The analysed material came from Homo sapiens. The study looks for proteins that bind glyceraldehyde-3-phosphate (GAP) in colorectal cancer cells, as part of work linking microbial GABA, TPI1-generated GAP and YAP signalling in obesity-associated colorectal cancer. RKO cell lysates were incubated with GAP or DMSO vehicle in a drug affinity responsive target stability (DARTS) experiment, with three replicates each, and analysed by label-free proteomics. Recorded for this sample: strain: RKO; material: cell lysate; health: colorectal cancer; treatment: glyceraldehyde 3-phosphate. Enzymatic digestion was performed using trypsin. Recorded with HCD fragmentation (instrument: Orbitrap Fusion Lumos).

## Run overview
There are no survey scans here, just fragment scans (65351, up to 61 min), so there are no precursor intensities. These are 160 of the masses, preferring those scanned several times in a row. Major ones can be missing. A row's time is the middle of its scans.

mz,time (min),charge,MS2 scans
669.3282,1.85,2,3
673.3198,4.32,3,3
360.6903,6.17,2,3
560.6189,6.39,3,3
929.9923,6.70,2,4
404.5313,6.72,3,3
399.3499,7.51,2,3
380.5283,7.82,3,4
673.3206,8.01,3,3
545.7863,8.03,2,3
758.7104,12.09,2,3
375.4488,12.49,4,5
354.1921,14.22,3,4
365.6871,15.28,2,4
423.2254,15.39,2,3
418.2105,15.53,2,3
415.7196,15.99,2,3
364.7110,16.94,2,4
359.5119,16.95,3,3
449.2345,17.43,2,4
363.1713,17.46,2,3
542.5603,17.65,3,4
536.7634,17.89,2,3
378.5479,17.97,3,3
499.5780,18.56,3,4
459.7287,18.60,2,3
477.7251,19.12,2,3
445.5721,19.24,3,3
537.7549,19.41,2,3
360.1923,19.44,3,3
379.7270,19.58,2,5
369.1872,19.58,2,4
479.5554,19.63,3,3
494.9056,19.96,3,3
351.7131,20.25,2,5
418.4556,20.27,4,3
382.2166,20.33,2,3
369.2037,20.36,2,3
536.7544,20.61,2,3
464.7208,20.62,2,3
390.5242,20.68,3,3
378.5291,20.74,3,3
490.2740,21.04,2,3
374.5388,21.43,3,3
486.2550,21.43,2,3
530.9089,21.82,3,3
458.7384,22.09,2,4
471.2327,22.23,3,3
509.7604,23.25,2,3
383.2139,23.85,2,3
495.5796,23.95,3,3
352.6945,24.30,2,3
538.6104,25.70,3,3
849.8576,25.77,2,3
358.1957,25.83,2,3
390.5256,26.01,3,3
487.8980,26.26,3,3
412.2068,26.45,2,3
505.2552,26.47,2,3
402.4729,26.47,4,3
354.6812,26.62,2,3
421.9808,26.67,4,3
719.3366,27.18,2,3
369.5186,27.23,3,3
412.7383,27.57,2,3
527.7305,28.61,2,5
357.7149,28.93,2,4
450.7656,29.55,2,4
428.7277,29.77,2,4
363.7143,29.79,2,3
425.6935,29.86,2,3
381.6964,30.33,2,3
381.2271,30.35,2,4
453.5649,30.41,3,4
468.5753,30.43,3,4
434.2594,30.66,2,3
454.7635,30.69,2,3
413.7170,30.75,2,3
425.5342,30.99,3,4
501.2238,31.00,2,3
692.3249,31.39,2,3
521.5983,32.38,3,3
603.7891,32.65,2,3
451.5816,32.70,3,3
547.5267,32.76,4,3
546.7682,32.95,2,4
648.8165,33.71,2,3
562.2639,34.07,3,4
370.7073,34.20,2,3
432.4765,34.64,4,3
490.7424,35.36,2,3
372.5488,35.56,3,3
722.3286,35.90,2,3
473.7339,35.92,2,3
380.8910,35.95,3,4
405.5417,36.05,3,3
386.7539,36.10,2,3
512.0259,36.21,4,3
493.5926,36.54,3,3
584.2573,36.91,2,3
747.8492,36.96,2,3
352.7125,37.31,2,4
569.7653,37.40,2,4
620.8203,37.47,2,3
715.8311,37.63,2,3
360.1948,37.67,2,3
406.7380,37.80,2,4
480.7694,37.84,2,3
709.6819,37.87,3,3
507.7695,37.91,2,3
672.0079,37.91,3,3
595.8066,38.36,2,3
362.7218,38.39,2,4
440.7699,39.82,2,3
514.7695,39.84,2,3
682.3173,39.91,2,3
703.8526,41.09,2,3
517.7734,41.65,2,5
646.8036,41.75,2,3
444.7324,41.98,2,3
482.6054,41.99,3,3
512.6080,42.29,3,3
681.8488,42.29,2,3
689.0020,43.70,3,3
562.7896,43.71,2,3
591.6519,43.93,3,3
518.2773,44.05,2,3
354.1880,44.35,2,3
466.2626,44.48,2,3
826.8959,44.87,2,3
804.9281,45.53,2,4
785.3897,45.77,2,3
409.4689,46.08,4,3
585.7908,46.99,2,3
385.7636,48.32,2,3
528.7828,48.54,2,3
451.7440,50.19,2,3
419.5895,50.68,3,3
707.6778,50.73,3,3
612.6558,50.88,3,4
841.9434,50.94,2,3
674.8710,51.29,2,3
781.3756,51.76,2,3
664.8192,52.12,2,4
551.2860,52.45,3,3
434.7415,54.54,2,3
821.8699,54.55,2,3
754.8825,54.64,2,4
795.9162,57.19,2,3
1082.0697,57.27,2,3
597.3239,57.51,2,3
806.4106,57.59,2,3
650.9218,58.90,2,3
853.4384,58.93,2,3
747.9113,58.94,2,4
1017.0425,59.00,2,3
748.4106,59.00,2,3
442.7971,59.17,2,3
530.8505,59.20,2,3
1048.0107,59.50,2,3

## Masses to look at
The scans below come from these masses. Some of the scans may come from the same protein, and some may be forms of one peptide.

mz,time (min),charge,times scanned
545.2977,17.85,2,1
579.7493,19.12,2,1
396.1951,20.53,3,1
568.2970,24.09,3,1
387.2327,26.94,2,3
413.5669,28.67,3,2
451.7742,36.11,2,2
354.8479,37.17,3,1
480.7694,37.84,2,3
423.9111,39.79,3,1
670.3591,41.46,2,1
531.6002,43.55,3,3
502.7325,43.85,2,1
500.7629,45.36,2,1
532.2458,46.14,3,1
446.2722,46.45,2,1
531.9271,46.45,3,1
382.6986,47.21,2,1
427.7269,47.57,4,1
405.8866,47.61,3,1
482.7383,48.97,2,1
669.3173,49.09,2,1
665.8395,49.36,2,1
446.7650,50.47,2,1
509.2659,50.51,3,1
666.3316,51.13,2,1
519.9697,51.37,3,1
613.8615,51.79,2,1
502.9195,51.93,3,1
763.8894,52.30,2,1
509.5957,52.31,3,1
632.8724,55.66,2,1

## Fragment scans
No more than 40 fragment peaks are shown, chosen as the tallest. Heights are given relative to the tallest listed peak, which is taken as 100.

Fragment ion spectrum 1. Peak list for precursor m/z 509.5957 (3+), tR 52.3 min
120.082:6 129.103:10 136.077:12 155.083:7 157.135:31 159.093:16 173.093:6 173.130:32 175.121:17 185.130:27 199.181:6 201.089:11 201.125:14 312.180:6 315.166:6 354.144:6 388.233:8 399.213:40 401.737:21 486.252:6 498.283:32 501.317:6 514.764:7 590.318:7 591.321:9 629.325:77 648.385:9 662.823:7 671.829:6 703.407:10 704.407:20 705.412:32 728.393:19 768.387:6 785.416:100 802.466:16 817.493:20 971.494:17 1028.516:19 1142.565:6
Plausible peptides:
1. LAQ(+0.98)ANGWGVMVSHR - likely
2. LAQAN(+0.98)GWGVMVSHR - long shot
3. LAQANGWGVMVSHR selected as M+1 - long shot
Protein: Alpha-enolase (ENO1, P06733)
Peak labels for the leading candidate: 785.42 -> y7; 629.33 -> y5; 399.21 -> y3; 498.28 -> y4; 157.14 -> a2; 185.13 -> b2; 1028.52 -> y9; 728.39 -> y6; 971.49 -> y8; 175.12 -> y1; 159.09 -> immonium W; 201.09 -> int. AQ(+0.98); 662.82 -> y12-H2O++; 514.76 -> y9++; 671.83 -> y12++; 315.17 -> y5++; 173.09 -> int. AQ(+0.98)-CO; 312.18 -> y2; 768.39 -> y7-NH3; 1142.57 -> y10; 486.25 -> y8++

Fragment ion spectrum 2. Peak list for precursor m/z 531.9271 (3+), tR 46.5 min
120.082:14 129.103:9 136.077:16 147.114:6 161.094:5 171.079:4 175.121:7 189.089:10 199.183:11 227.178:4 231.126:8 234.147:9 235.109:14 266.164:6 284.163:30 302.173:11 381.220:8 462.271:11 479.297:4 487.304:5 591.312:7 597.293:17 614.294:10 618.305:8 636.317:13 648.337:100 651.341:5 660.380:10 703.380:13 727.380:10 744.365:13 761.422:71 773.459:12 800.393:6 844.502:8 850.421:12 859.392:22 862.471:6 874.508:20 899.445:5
Plausible peptides:
1. KHPDASVN(+0.98)FSEFSK - near certain
Protein: High mobility group protein B1 (HMGB1, P09429)
Peak labels: 859.39 -> y7; 597.29 -> y5; 120.08 -> immonium F; 636.32 -> b6; 744.37 -> y6; 850.42 -> b8; 234.15 -> y2; 129.10 -> y1-H2O; 618.31 -> b6-H2O; 381.22 -> y3; 266.16 -> b2; 147.11 -> y1

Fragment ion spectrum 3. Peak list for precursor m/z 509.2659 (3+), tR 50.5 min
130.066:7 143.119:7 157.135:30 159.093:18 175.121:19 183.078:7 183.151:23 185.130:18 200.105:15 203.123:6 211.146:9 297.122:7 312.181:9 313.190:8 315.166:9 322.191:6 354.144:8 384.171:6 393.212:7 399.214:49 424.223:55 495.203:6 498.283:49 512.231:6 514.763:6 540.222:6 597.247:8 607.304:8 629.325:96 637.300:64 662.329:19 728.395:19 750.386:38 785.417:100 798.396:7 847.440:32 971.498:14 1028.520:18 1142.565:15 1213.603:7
Plausible peptides:
1. LAQANGWGVMVSHR - near certain
Protein: Alpha-enolase (ENO1, P06733)
Peak labels: 785.42 -> y7; 629.33 -> y5; 399.21 -> y3; 498.28 -> y4; 157.14 -> a2; 728.40 -> y6; 175.12 -> y1; 662.33 -> y12-H2O++; 1028.52 -> y9; 185.13 -> b2; 159.09 -> immonium W; 200.11 -> int. AQ; 1142.57 -> y10; 971.50 -> y8; 312.18 -> y2; 315.17 -> y5++; 607.30 -> y11++; 313.19 -> b3; 1213.60 -> y11; 393.21 -> y7++; 798.40 -> b8; 514.76 -> y9++

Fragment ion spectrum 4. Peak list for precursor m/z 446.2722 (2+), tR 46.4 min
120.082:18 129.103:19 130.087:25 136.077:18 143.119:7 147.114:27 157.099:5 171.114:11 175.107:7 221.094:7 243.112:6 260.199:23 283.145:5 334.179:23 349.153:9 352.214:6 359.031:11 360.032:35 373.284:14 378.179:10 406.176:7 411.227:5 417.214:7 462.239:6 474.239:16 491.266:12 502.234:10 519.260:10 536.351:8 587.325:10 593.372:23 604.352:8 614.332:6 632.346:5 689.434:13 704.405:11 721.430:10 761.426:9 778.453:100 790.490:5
Plausible peptides:
1. IGQGYLIK - near certain
Protein: Large ribosomal subunit protein uL3 (RPL3, P39023)
Peak labels: 778.45 -> y7; 147.11 -> y1; 130.09 -> y1-NH3; 593.37 -> y5; 260.20 -> y2; 334.18 -> int. GYL; 129.10 -> y1-H2O; 136.08 -> immonium Y; 373.28 -> y3; 491.27 -> a5; 704.41 -> y6-NH3; 171.11 -> b2; 502.23 -> b5-NH3; 519.26 -> b5; 721.43 -> y6; 349.15 -> int. QGY; 761.43 -> y7-NH3; 536.35 -> y4; 604.35 -> a6; 143.12 -> a2; 221.09 -> int. GY; 406.18 -> int. GQGY; 243.11 -> int. GQG; 614.33 -> b6-H2O; 462.24 -> int. QGYL; 632.35 -> b6

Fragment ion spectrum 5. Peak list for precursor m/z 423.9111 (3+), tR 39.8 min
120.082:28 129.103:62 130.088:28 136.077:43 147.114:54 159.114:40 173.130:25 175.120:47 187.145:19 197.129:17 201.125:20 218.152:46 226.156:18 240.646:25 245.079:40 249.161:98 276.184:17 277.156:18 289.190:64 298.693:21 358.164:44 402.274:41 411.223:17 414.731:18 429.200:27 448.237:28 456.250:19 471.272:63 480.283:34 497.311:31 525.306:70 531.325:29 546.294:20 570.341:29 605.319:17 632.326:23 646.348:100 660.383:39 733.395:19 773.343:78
Plausible peptides:
1. PKAEVVDEIAAK - near certain
Protein: Nuclear protein localization protein 4 homolog (NPLOC4, Q8TAT6)
Peak labels: 646.35 -> y6; 525.31 -> b5; 289.19 -> y3; 129.10 -> y1-H2O; 147.11 -> y1; 218.15 -> y2; 358.16 -> int. DEI; 402.27 -> y4; 497.31 -> a5; 130.09 -> y1-NH3; 429.20 -> int. DEIA; 201.13 -> y2-NH3; 226.16 -> b2

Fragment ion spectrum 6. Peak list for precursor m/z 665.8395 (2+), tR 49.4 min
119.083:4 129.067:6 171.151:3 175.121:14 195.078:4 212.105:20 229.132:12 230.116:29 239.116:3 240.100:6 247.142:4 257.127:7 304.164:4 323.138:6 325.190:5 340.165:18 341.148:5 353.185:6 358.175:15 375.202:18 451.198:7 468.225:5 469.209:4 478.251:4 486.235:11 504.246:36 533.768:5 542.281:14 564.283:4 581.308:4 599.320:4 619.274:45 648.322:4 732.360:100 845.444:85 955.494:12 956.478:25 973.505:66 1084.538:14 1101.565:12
Plausible peptides:
1. GATQQILDEAER - near certain
Protein: T-complex protein 1 subunit beta (CCT2, P78371)
Peak labels: 732.36 -> y6; 845.44 -> y7; 973.51 -> y8; 619.27 -> y5; 504.25 -> y4; 230.12 -> b3; 956.48 -> b9; 212.11 -> b3-H2O; 340.17 -> b4-H2O; 375.20 -> y3; 358.18 -> b4; 542.28 -> y9-H2O++; 1084.54 -> y9-NH3; 175.12 -> y1; 1101.57 -> y9; 955.49 -> y8-H2O; 229.13 -> int. QQ-CO; 486.24 -> b5; 257.13 -> int. QQ; 129.07 -> b2; 468.23 -> b5-H2O; 341.15 -> b4-NH3; 581.31 -> b6-H2O; 469.21 -> b5-NH3; 304.16 -> y2; 478.25 -> y8-H2O++; 599.32 -> b6

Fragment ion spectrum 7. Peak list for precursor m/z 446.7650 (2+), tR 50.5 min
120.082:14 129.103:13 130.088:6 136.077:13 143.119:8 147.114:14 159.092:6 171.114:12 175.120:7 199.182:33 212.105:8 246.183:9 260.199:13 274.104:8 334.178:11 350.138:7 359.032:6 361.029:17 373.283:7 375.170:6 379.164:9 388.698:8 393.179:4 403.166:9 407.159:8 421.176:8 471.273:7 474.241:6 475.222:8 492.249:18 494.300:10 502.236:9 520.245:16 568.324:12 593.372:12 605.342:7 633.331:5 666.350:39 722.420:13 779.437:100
Relative to scan 4, this peptide measures about 0.99 Da heavier. Recurring here: scan 4's b2, y1, y2, y3 and y5. Moved by the same mass: that scan's b5 to 520.25, b6 to 633.33, y6 to 722.42, y7 to 779.44.
Plausible peptides:
1. IGQ(+0.98)GYLIK - near certain
Protein: Large ribosomal subunit protein uL3 (RPL3, P39023)
Peak labels: 779.44 -> y7; 492.25 -> a5; 520.25 -> b5; 147.11 -> y1; 129.10 -> y1-H2O; 260.20 -> y2; 722.42 -> y6; 136.08 -> immonium Y; 593.37 -> y5; 171.11 -> b2; 334.18 -> int. GYL; 502.24 -> b5-H2O; 143.12 -> a2; 407.16 -> int. GQ(+0.98)GY; 373.28 -> y3; 350.14 -> int. Q(+0.98)GY; 130.09 -> y1-NH3; 633.33 -> b6

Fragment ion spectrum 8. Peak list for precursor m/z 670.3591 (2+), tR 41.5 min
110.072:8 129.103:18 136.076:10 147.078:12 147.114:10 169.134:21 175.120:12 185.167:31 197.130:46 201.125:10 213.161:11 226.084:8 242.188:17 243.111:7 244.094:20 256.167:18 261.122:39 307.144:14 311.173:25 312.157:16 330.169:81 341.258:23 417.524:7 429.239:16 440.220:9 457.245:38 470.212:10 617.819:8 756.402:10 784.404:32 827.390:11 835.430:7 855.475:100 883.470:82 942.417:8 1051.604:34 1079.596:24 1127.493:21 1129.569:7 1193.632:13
Plausible peptides:
1. ERLEQQVPVNQ - likely
Protein: Large ribosomal subunit protein uL3 (RPL3, P39023), if the peptide is right
Peak labels: 855.48 -> a7; 883.47 -> b7; 261.12 -> y2; 457.25 -> y4; 1051.60 -> a9; 784.40 -> b6; 311.17 -> int. PVN; 1079.60 -> b9; 244.09 -> y2-NH3; 1193.63 -> b10; 147.08 -> y1; 440.22 -> y4-NH3; 243.11 -> y2-H2O

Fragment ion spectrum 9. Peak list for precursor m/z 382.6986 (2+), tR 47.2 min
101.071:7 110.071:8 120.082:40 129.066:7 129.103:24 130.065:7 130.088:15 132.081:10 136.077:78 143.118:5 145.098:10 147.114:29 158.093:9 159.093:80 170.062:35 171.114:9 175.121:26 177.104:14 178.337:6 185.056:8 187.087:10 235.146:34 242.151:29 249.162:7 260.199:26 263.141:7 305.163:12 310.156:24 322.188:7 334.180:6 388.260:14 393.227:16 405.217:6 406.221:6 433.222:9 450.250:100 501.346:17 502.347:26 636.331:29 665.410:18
Plausible peptides:
1. GAWGAFR - near certain
Protein: Fatty acid synthase (FASN, P49327)
Peak labels: 450.25 -> y4; 159.09 -> immonium W; 120.08 -> immonium F; 636.33 -> y5; 175.12 -> y1; 310.16 -> y5-NH3++; 393.23 -> y3; 305.16 -> y2-NH3; 433.22 -> y4-NH3; 158.09 -> y1-NH3; 101.07 -> a2; 129.07 -> b2; 322.19 -> y2

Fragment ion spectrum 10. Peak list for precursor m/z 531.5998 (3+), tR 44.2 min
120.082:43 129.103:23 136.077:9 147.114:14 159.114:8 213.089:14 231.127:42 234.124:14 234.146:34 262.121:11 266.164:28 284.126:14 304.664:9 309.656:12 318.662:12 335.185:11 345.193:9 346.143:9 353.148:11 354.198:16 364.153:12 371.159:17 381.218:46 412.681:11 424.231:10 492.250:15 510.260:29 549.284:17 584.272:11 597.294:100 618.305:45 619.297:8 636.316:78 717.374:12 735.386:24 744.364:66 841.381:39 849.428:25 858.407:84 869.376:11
Against scan 2, the neutral mass is about 0.98 Da lighter. Recurring here: scan 2's b2, b6, y1, y2, y3, y5 and y6. Moved by the same mass: scan 2's b8 to 849.43, y7 to 858.41.
Plausible peptides:
1. KHPDASVNFSEFSK - near certain
Protein: High mobility group protein B1 (HMGB1, P09429)
Peak labels: 597.29 -> y5; 858.41 -> y7; 636.32 -> b6; 744.36 -> y6; 381.22 -> y3; 618.31 -> b6-H2O; 120.08 -> immonium F; 841.38 -> y7-NH3; 234.15 -> y2; 510.26 -> y4; 266.16 -> b2; 849.43 -> b8; 735.39 -> b7; 129.10 -> y1-H2O; 371.16 -> int. PDAS; 549.28 -> b5; 492.25 -> y4-H2O; 213.09 -> int. PD; 284.13 -> int. PDA; 234.12 -> int. NF-CO; 147.11 -> y1; 318.66 -> b6++; 309.66 -> b6-H2O++; 364.15 -> int. FSE; 717.37 -> b7-H2O; 262.12 -> int. NF; 584.27 -> int. PDASVN; 346.14 -> int. FSE-H2O

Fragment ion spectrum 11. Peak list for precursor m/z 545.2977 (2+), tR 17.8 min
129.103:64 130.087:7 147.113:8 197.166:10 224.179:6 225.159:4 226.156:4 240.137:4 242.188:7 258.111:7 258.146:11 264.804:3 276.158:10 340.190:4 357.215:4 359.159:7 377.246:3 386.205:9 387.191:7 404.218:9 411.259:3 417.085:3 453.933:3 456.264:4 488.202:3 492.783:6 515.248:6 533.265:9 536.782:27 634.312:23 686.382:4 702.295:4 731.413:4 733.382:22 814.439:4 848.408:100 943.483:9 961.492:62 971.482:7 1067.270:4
Plausible peptides:
1. KLN(+0.98)VTEQEK - near certain
Protein: Alpha-enolase (ENO1, P06733)
Peak labels: 848.41 -> y7; 129.10 -> y1-H2O; 961.49 -> y8; 536.78 -> precursor-NH3++; 634.31 -> y5; 733.38 -> y6; 258.15 -> y2-H2O; 276.16 -> y2; 943.48 -> b8; 404.22 -> y3; 386.21 -> y3-H2O; 533.27 -> y4; 147.11 -> y1; 387.19 -> y3-NH3; 242.19 -> b2; 258.11 -> int. EQ; 359.16 -> int. TEQ; 130.09 -> y1-NH3; 224.18 -> b2-H2O; 515.25 -> y4-H2O; 225.16 -> b2-NH3; 814.44 -> b7; 340.19 -> b3-NH3; 357.22 -> b3; 686.38 -> b6; 488.20 -> int. TEQE

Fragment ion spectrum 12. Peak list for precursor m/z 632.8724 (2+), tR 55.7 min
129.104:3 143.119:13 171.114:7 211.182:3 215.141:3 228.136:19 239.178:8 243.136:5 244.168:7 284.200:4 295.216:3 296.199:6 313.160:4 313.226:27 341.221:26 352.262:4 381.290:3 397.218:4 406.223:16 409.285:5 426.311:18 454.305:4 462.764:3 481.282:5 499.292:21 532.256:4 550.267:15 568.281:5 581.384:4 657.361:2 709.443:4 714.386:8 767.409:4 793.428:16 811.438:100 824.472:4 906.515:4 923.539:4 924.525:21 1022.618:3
Plausible peptides:
1. LQ(+0.98)VVDQPLPVR - very likely
Protein: Fatty acid synthase (FASN, P49327)
Peak labels: 243.14 -> b2; 824.47 -> y7; 906.52 -> y8-NH3; 581.38 -> y5; 709.44 -> y6; 923.54 -> y8; 215.14 -> a2; 1022.62 -> y9

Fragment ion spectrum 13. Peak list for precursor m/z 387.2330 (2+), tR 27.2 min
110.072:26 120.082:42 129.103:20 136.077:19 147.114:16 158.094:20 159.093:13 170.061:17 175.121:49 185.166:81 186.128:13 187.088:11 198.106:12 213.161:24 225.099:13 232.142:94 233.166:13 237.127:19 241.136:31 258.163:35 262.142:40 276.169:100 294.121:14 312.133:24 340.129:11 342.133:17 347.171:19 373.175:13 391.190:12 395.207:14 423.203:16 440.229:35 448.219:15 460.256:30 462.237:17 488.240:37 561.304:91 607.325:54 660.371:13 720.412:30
Plausible peptides:
1. LVVADTR - very likely
Protein: Ubiquitin-like modifier-activating enzyme 1 (UBA1, P22314)
Peak labels: 276.17 -> y2; 561.30 -> y5; 185.17 -> a2; 175.12 -> y1; 258.16 -> y2-H2O; 213.16 -> b2; 158.09 -> y1-NH3; 462.24 -> y4; 660.37 -> y6; 391.19 -> y3

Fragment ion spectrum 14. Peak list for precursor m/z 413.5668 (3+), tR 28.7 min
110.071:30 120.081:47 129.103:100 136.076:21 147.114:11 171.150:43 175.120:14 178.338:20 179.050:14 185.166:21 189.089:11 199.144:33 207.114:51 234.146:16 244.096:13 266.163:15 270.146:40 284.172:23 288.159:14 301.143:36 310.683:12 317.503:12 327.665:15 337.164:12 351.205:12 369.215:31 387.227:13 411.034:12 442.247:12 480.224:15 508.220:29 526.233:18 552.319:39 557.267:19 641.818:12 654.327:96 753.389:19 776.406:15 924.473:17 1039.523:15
Plausible peptides:
1. VVSTVVPDSAHK - near certain
Protein: Splicing factor U2AF 65 kDa subunit (U2AF2, P26368)
Peak labels: 129.10 -> y1-H2O; 654.33 -> y6; 171.15 -> a2; 199.14 -> b2; 369.22 -> b4-H2O; 110.07 -> immonium H; 508.22 -> int. PDSAH; 284.17 -> y2; 753.39 -> y7; 557.27 -> y5; 327.67 -> y6++; 266.16 -> y2-H2O; 387.23 -> b4; 442.25 -> y4; 147.11 -> y1

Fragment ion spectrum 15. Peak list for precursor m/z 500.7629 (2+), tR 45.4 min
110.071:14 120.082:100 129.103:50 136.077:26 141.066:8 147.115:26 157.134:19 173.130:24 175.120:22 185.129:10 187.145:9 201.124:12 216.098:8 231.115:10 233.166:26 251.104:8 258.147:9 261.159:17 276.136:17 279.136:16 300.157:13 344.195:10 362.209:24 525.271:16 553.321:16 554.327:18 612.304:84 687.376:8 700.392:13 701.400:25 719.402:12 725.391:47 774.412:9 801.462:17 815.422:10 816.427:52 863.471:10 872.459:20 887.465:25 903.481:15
Plausible peptides:
1. GAFLSYSQK - near certain
Protein: DNA-directed RNA polymerase I subunit RPA1 (POLR1A, O95602)
Peak labels: 120.08 -> immonium F; 612.30 -> y5; 129.10 -> y1-H2O; 725.39 -> y6; 136.08 -> immonium Y; 147.12 -> y1; 362.21 -> y3; 173.13 -> int. LS-CO; 872.46 -> y7; 276.14 -> b3; 525.27 -> y4; 201.12 -> int. LS; 344.20 -> y3-H2O; 258.15 -> y2-NH3; 251.10 -> int. SY; 216.10 -> int. SQ

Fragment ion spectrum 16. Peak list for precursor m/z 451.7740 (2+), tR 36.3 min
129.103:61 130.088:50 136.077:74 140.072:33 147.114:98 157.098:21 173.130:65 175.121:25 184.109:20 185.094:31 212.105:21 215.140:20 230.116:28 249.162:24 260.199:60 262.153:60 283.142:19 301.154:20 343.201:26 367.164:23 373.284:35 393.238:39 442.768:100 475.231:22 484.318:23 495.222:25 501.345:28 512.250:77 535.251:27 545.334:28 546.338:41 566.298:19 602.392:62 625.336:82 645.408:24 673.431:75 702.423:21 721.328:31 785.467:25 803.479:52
Plausible peptides:
1. QTATQLLK - near certain
Protein: Large ribosomal subunit protein eL8 (RPL7A, P62424)
Peak labels: 442.77 -> precursor-H2O++; 147.11 -> y1; 625.34 -> b6-H2O; 512.25 -> b5-H2O; 673.43 -> y6; 602.39 -> y5; 129.10 -> y1-H2O; 260.20 -> y2; 130.09 -> y1-NH3; 373.28 -> y3; 230.12 -> b2; 501.35 -> y4; 343.20 -> int. TQL; 484.32 -> y4-NH3; 212.11 -> b2-H2O; 301.15 -> b3; 283.14 -> b3-H2O

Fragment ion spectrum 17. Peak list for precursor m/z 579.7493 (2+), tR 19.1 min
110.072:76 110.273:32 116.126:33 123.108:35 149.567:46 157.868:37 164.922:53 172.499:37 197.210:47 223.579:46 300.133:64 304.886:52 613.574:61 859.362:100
Plausible peptides:
1. HGSYEDAVHSG - long shot
Protein: T-complex protein 1 subunit alpha (TCP1, P17987), if the peptide is right
Peak labels: 859.36 -> b8; 110.07 -> immonium H; 300.13 -> y3

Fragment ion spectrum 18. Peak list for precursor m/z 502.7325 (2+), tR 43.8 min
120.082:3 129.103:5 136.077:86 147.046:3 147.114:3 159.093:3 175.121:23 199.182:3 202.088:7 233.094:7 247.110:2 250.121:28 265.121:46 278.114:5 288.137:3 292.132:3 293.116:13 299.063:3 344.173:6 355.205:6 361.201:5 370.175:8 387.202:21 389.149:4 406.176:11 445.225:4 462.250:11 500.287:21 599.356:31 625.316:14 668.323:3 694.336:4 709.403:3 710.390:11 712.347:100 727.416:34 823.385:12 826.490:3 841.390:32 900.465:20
Plausible peptides:
1. YESYTWR - near certain
Protein: Elongation factor 1-gamma (EEF1G, P26641)
Peak labels: 712.35 -> y5; 136.08 -> immonium Y; 265.12 -> a2; 841.39 -> y6; 175.12 -> y1; 625.32 -> y4; 293.12 -> b2; 823.39 -> y6-H2O; 462.25 -> y3; 344.17 -> y2-NH3; 361.20 -> y2; 445.23 -> y3-NH3; 694.34 -> y5-H2O; 159.09 -> immonium W; 288.14 -> int. TW

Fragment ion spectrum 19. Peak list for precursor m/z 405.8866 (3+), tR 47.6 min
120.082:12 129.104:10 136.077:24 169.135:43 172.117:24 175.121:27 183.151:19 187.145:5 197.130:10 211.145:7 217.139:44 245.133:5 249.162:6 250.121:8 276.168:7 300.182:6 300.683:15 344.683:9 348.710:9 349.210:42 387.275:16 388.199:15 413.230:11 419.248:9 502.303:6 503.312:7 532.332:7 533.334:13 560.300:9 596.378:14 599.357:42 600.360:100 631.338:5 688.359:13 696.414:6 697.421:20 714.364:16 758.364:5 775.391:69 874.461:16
Plausible peptides:
1. MLPVSGAFHTR - near certain
Protein: Malonyl-CoA-acyl carrier protein transacylase, mitochondrial (MCAT, Q8IVS2)
Peak labels: 775.39 -> y7; 217.14 -> a2; 175.12 -> y1; 874.46 -> y8; 388.20 -> y7++; 688.36 -> y6; 120.08 -> immonium F; 413.23 -> y3; 560.30 -> y4; 344.68 -> y6++; 276.17 -> y2; 758.36 -> y7-NH3; 245.13 -> b2; 631.34 -> y5
Looks chimeric with: LPPDVLR, 2+, precursor 405.25. Ions: 211.15 -> b2; 387.28 -> y3; 502.30 -> y4; 599.36 -> y5; 696.41 -> y6

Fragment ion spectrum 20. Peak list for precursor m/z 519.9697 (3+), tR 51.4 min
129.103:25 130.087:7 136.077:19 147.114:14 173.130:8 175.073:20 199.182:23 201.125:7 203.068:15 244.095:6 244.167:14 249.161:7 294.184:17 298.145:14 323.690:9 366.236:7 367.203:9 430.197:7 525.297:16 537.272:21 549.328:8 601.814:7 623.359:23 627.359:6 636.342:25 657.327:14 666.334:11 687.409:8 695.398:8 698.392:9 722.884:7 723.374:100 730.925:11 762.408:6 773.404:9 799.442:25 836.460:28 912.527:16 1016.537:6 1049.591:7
Plausible peptides:
1. PSKPVHLTAFLGYK - near certain
Protein: Large ribosomal subunit protein uL3 (RPL3, P39023)
Peak labels: 799.44 -> y7; 129.10 -> y1-H2O; 623.36 -> y11++; 136.08 -> immonium Y; 912.53 -> y8; 525.30 -> y9++; 147.11 -> y1; 730.93 -> y13++; 367.20 -> y3; 323.69 -> b6++; 698.39 -> y6; 687.41 -> y12++; 130.09 -> y1-NH3; 1049.59 -> y9; 627.36 -> y5

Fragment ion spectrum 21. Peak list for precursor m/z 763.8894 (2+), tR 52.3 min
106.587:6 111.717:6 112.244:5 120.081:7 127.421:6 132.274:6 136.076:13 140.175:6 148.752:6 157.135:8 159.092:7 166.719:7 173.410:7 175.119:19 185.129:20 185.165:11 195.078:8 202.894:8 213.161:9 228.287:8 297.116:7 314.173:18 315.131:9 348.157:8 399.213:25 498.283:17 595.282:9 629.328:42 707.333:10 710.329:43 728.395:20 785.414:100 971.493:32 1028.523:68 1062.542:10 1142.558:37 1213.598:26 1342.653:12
Compared with scan 3, the neutral mass is about 0.99 Da heavier. Shared peaks include scan 3's y4, y5, y6, y7, y8, y9, y10 and y11. Moved by the same mass: that scan's b3 to 314.17.
Plausible peptides:
1. LAQ(+0.98)ANGWGVMVSHR - near certain
Protein: Alpha-enolase (ENO1, P06733)
Peak labels: 785.41 -> y7; 1028.52 -> y9; 629.33 -> y5; 1142.56 -> y10; 971.49 -> y8; 1213.60 -> y11; 399.21 -> y3; 185.13 -> b2; 728.40 -> y6; 175.12 -> y1; 314.17 -> b3; 498.28 -> y4; 1342.65 -> y12; 707.33 -> y13++; 315.13 -> int. Q(+0.98)AN; 157.14 -> a2; 159.09 -> immonium W

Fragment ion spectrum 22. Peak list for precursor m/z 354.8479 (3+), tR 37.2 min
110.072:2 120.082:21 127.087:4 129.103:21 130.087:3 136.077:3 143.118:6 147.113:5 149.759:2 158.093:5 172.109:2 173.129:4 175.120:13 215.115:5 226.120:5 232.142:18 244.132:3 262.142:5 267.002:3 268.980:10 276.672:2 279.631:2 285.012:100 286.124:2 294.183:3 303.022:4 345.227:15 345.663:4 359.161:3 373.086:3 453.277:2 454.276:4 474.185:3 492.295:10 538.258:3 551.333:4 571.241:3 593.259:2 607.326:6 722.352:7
Plausible peptides:
1. PDKDDFLGR - near certain
Protein: Extended synaptotagmin-1 (ESYT1, Q9BSJ8)
Peak labels: 120.08 -> immonium F; 232.14 -> y2; 345.23 -> y3; 175.12 -> y1; 492.30 -> y4; 722.35 -> y6; 607.33 -> y5; 215.12 -> y2-NH3; 158.09 -> y1-NH3; 359.16 -> int. DKD; 474.19 -> int. DKDD; 571.24 -> b5; 286.12 -> b5++

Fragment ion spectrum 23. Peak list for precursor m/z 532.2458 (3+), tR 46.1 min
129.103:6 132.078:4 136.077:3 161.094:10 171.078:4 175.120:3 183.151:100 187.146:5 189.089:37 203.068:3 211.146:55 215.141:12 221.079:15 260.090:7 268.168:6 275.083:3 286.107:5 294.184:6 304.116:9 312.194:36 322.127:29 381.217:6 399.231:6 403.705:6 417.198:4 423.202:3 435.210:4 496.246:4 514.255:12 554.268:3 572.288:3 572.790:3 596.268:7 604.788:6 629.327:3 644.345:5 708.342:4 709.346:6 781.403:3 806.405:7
Plausible peptides:
1. NC(+57.02)LTNFHGM(+15.99)DLTR - very likely
Protein: Small ribosomal subunit protein eS1 (RPS3A, P61247)
Peak labels: 708.34 -> y6; 275.08 -> b2; 175.12 -> y1; 423.20 -> y7++

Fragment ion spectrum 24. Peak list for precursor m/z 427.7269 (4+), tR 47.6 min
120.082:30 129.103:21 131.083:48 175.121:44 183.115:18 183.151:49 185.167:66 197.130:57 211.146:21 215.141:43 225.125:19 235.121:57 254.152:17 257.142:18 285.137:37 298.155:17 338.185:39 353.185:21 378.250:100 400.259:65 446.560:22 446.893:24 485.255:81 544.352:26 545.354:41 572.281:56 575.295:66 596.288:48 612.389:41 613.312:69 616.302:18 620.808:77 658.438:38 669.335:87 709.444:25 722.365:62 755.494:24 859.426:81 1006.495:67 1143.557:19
Plausible peptides:
1. VLSAPPHFHFGQTNR - near certain
Protein: Elongation factor 1-gamma (EEF1G, P26641)
Peak labels: 669.34 -> y11++; 859.43 -> y7; 620.81 -> y10++; 1006.50 -> y8; 185.17 -> a2; 575.30 -> y5; 722.37 -> y6; 572.28 -> y9++; 175.12 -> y1; 120.08 -> immonium F; 446.89 -> y11+++ M+1; 446.56 -> y11+++; 353.19 -> int. SAPP; 1143.56 -> y9; 616.30 -> int. PPHFH

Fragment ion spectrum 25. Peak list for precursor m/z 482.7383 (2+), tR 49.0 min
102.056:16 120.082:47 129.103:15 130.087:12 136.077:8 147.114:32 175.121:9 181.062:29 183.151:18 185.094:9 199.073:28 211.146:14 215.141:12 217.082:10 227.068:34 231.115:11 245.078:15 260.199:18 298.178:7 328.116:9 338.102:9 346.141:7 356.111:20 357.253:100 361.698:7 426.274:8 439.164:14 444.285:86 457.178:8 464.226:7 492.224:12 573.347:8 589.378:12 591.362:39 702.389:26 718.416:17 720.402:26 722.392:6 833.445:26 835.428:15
Plausible peptides:
1. EDEFSPLK - near certain
Protein: UDP-N-acetylhexosamine pyrophosphorylase (UAP1, Q16222)
Peak labels: 357.25 -> y3; 444.29 -> y4; 120.08 -> immonium F; 227.07 -> b2-H2O; 147.11 -> y1; 720.40 -> y6; 702.39 -> y6-H2O; 356.11 -> b3-H2O; 183.15 -> int. PL-CO; 260.20 -> y2; 102.06 -> a1; 129.10 -> y1-H2O; 245.08 -> b2; 835.43 -> y7; 211.15 -> int. PL; 130.09 -> y1-NH3; 217.08 -> a2; 185.09 -> int. SP; 426.27 -> y4-H2O; 573.35 -> y5-H2O; 298.18 -> int. SPL

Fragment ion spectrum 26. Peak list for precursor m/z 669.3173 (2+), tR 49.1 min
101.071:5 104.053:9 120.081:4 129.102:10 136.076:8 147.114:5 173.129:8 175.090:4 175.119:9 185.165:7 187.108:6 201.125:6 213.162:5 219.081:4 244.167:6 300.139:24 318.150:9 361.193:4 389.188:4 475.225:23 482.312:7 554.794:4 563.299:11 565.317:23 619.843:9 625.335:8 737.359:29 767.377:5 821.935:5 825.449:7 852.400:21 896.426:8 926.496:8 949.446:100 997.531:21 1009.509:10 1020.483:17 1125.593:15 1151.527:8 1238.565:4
Plausible peptides:
1. VSMAPDGN(+0.98)GGLYR - near certain
Protein: UDP-N-acetylhexosamine pyrophosphorylase (UAP1, Q16222)
Peak labels: 949.45 -> y9; 737.36 -> y7; 300.14 -> b3-H2O; 475.23 -> y9++; 565.32 -> y5; 852.40 -> y8; 1020.48 -> y10; 104.05 -> immonium M; 175.12 -> y1; 318.15 -> b3; 1151.53 -> y11; 136.08 -> immonium Y; 187.11 -> b2; 1238.57 -> y12; 389.19 -> b4; 219.08 -> int. SM; 361.19 -> a4

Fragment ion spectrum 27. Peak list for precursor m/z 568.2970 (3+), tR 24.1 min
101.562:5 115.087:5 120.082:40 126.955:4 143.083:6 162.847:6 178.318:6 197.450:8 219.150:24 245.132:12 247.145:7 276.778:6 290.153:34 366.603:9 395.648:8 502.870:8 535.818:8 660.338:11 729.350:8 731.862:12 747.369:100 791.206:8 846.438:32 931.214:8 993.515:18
Plausible peptides: none found

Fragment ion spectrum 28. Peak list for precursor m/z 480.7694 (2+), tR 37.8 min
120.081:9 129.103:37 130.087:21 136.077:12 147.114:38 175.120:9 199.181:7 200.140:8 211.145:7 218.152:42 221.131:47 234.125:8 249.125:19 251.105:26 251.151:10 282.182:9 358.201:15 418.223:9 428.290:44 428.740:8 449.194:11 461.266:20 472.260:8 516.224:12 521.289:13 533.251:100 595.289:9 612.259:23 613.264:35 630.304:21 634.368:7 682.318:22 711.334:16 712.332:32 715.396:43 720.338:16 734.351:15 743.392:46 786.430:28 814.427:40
Plausible peptides:
1. NFRN(+0.98)PLAK - near certain
Protein: Alpha-enolase (ENO1, P06733)
Peak labels: 533.25 -> b4; 743.39 -> b6; 428.29 -> y4; 715.40 -> a6; 218.15 -> y2; 814.43 -> b7; 147.11 -> y1; 129.10 -> y1-H2O; 786.43 -> a7; 630.30 -> b5; 130.09 -> y1-NH3; 516.22 -> b4-NH3; 418.22 -> b3; 120.08 -> immonium F; 282.18 -> int. PLA; 200.14 -> y2-H2O; 234.13 -> a2; 472.26 -> precursor-NH3++; 211.15 -> int. PL

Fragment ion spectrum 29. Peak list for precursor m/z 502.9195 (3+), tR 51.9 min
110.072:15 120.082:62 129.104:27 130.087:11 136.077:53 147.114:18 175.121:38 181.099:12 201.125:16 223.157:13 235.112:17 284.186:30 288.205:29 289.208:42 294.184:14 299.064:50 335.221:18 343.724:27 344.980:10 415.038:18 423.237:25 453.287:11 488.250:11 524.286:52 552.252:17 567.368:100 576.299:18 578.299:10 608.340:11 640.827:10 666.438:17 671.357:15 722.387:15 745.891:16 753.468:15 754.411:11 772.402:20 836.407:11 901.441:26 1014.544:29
Plausible peptides:
1. GSNPHLQ(+0.98)TFTFTR - near certain
Protein: Extended synaptotagmin-1 (ESYT1, Q9BSJ8)
Peak labels: 120.08 -> immonium F; 524.29 -> y4; 175.12 -> y1; 1014.54 -> y8; 901.44 -> y7; 423.24 -> y3; 772.40 -> y6; 576.30 -> y9++; 671.36 -> y5; 110.07 -> immonium H; 836.41 -> b8; 578.30 -> int. PHLQ(+0.98)T

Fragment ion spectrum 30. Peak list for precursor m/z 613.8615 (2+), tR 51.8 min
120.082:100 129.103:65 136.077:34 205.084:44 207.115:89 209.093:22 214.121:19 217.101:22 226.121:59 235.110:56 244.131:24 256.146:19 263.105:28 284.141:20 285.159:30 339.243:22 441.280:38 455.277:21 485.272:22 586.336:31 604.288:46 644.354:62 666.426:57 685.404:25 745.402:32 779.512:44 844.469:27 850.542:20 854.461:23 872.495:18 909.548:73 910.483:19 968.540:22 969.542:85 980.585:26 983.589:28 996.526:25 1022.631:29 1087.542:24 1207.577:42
Plausible peptides:
1. DKPLKDVIIAD - toss-up
Protein: Peptidyl-prolyl cis-trans isomerase B (PPIB, P23284), if the peptide is right
Peak labels: 909.55 -> b8; 226.12 -> b2-H2O; 205.08 -> y2; 1022.63 -> b9; 983.59 -> y9; 244.13 -> b2; 455.28 -> b8++

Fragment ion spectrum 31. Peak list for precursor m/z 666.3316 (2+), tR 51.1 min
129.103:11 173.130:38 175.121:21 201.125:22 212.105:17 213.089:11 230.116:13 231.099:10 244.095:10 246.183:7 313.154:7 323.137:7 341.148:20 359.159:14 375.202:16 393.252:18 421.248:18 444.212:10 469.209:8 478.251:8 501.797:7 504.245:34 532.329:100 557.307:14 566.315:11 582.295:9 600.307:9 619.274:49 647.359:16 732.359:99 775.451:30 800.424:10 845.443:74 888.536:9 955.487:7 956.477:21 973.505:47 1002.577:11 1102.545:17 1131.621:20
Against scan 6, the neutral mass is about 0.98 Da heavier. Shared peaks include that scan's b3, y1, y3, y4, y5, y6, y7 and y8. Moved by the same mass: scan 6's b4 to 359.16, b6 to 600.31, y9 to 1102.55.
Plausible peptides:
1. GATQ(+0.98)QILDEAER - near certain
Protein: T-complex protein 1 subunit beta (CCT2, P78371)
Peak labels: 732.36 -> y6; 845.44 -> y7; 619.27 -> y5; 973.51 -> y8; 504.25 -> y4; 956.48 -> y8-NH3; 175.12 -> y1; 341.15 -> b4-H2O; 212.11 -> b3-H2O; 1102.55 -> y9; 375.20 -> y3; 359.16 -> b4; 230.12 -> b3; 213.09 -> int. TQ(+0.98)-H2O; 231.10 -> int. TQ(+0.98); 600.31 -> b6; 582.30 -> b6-H2O; 478.25 -> y8-H2O++; 469.21 -> b5-H2O; 955.49 -> y8-H2O

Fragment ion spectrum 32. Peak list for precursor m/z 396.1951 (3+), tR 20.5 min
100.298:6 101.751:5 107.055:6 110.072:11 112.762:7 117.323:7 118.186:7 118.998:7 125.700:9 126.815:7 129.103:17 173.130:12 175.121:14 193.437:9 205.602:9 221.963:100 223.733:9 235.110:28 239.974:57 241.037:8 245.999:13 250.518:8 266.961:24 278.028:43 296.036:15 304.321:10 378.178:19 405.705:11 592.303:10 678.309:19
Plausible peptides: not identified

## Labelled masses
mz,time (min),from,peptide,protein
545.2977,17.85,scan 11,KLN(+0.98)VTEQEK,ENO1
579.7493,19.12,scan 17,HGSYEDAVHSG (only a guess),"TCP1, if the peptide is right"
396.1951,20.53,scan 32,unlabelled,-
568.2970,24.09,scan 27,unlabelled,-
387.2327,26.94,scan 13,LVVADTR,UBA1
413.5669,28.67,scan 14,VVSTVVPDSAHK,U2AF2
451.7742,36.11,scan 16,QTATQLLK,RPL7A
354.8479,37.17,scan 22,PDKDDFLGR,ESYT1
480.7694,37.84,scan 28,NFRN(+0.98)PLAK,ENO1
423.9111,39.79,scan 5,PKAEVVDEIAAK,NPLOC4
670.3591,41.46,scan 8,ERLEQQVPVNQ (uncertain),"RPL3, if the peptide is right"
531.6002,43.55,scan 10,KHPDASVNFSEFSK,HMGB1
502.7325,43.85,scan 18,YESYTWR,EEF1G
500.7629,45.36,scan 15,GAFLSYSQK,POLR1A
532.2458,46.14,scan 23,NC(+57.02)LTNFHGM(+15.99)DLTR,RPS3A
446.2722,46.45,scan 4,IGQGYLIK,RPL3
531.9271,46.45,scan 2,KHPDASVN(+0.98)FSEFSK,HMGB1
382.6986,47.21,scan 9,GAWGAFR,FASN
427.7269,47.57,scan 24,VLSAPPHFHFGQTNR,EEF1G
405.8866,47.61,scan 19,MLPVSGAFHTR,MCAT
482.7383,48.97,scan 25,EDEFSPLK,UAP1
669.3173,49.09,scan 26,VSMAPDGN(+0.98)GGLYR,UAP1
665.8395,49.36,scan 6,GATQQILDEAER,CCT2
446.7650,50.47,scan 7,IGQ(+0.98)GYLIK,RPL3
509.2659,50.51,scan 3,LAQANGWGVMVSHR,ENO1
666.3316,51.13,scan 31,GATQ(+0.98)QILDEAER,CCT2
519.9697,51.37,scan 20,PSKPVHLTAFLGYK,RPL3
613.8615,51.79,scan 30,DKPLKDVIIAD (only a guess),"PPIB, if the peptide is right"
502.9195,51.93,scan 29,GSNPHLQ(+0.98)TFTFTR,ESYT1
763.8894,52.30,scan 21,LAQ(+0.98)ANGWGVMVSHR,ENO1
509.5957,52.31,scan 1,LAQ(+0.98)ANGWGVMVSHR (modification uncertain),ENO1
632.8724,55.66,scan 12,LQ(+0.98)VVDQPLPVR,FASN

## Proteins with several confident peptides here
- Scans 1, 3, 11, 21 and 28: 3 peptides of Alpha-enolase (ENO1, P06733). These scans cover residues 81-89, 359-372 and 427-434 of its 434 residues.
- Scans 4, 7 and 20: 2 peptides of Large ribosomal subunit protein uL3 (RPL3, P39023). These scans cover residues 37-50 and 287-294 of its 403 residues. Scan 8 may belong here too.
- Scans 9 and 12: 2 peptides of Fatty acid synthase (FASN, P49327). These scans cover residues 374-384 and 1509-1515 of its 2511 residues.
- Scans 18 and 24: 2 peptides of Elongation factor 1-gamma (EEF1G, P26641). These scans cover residues 31-45 and 394-400 of its 437 residues.
- Scans 22 and 29: 2 peptides of Extended synaptotagmin-1 (ESYT1, Q9BSJ8). These scans cover residues 171-183 and 407-415 of its 1104 residues.
- Scans 25 and 26: 2 peptides of UDP-N-acetylhexosamine pyrophosphorylase (UAP1, Q16222). These scans cover residues 216-228 and 400-407 of its 522 residues.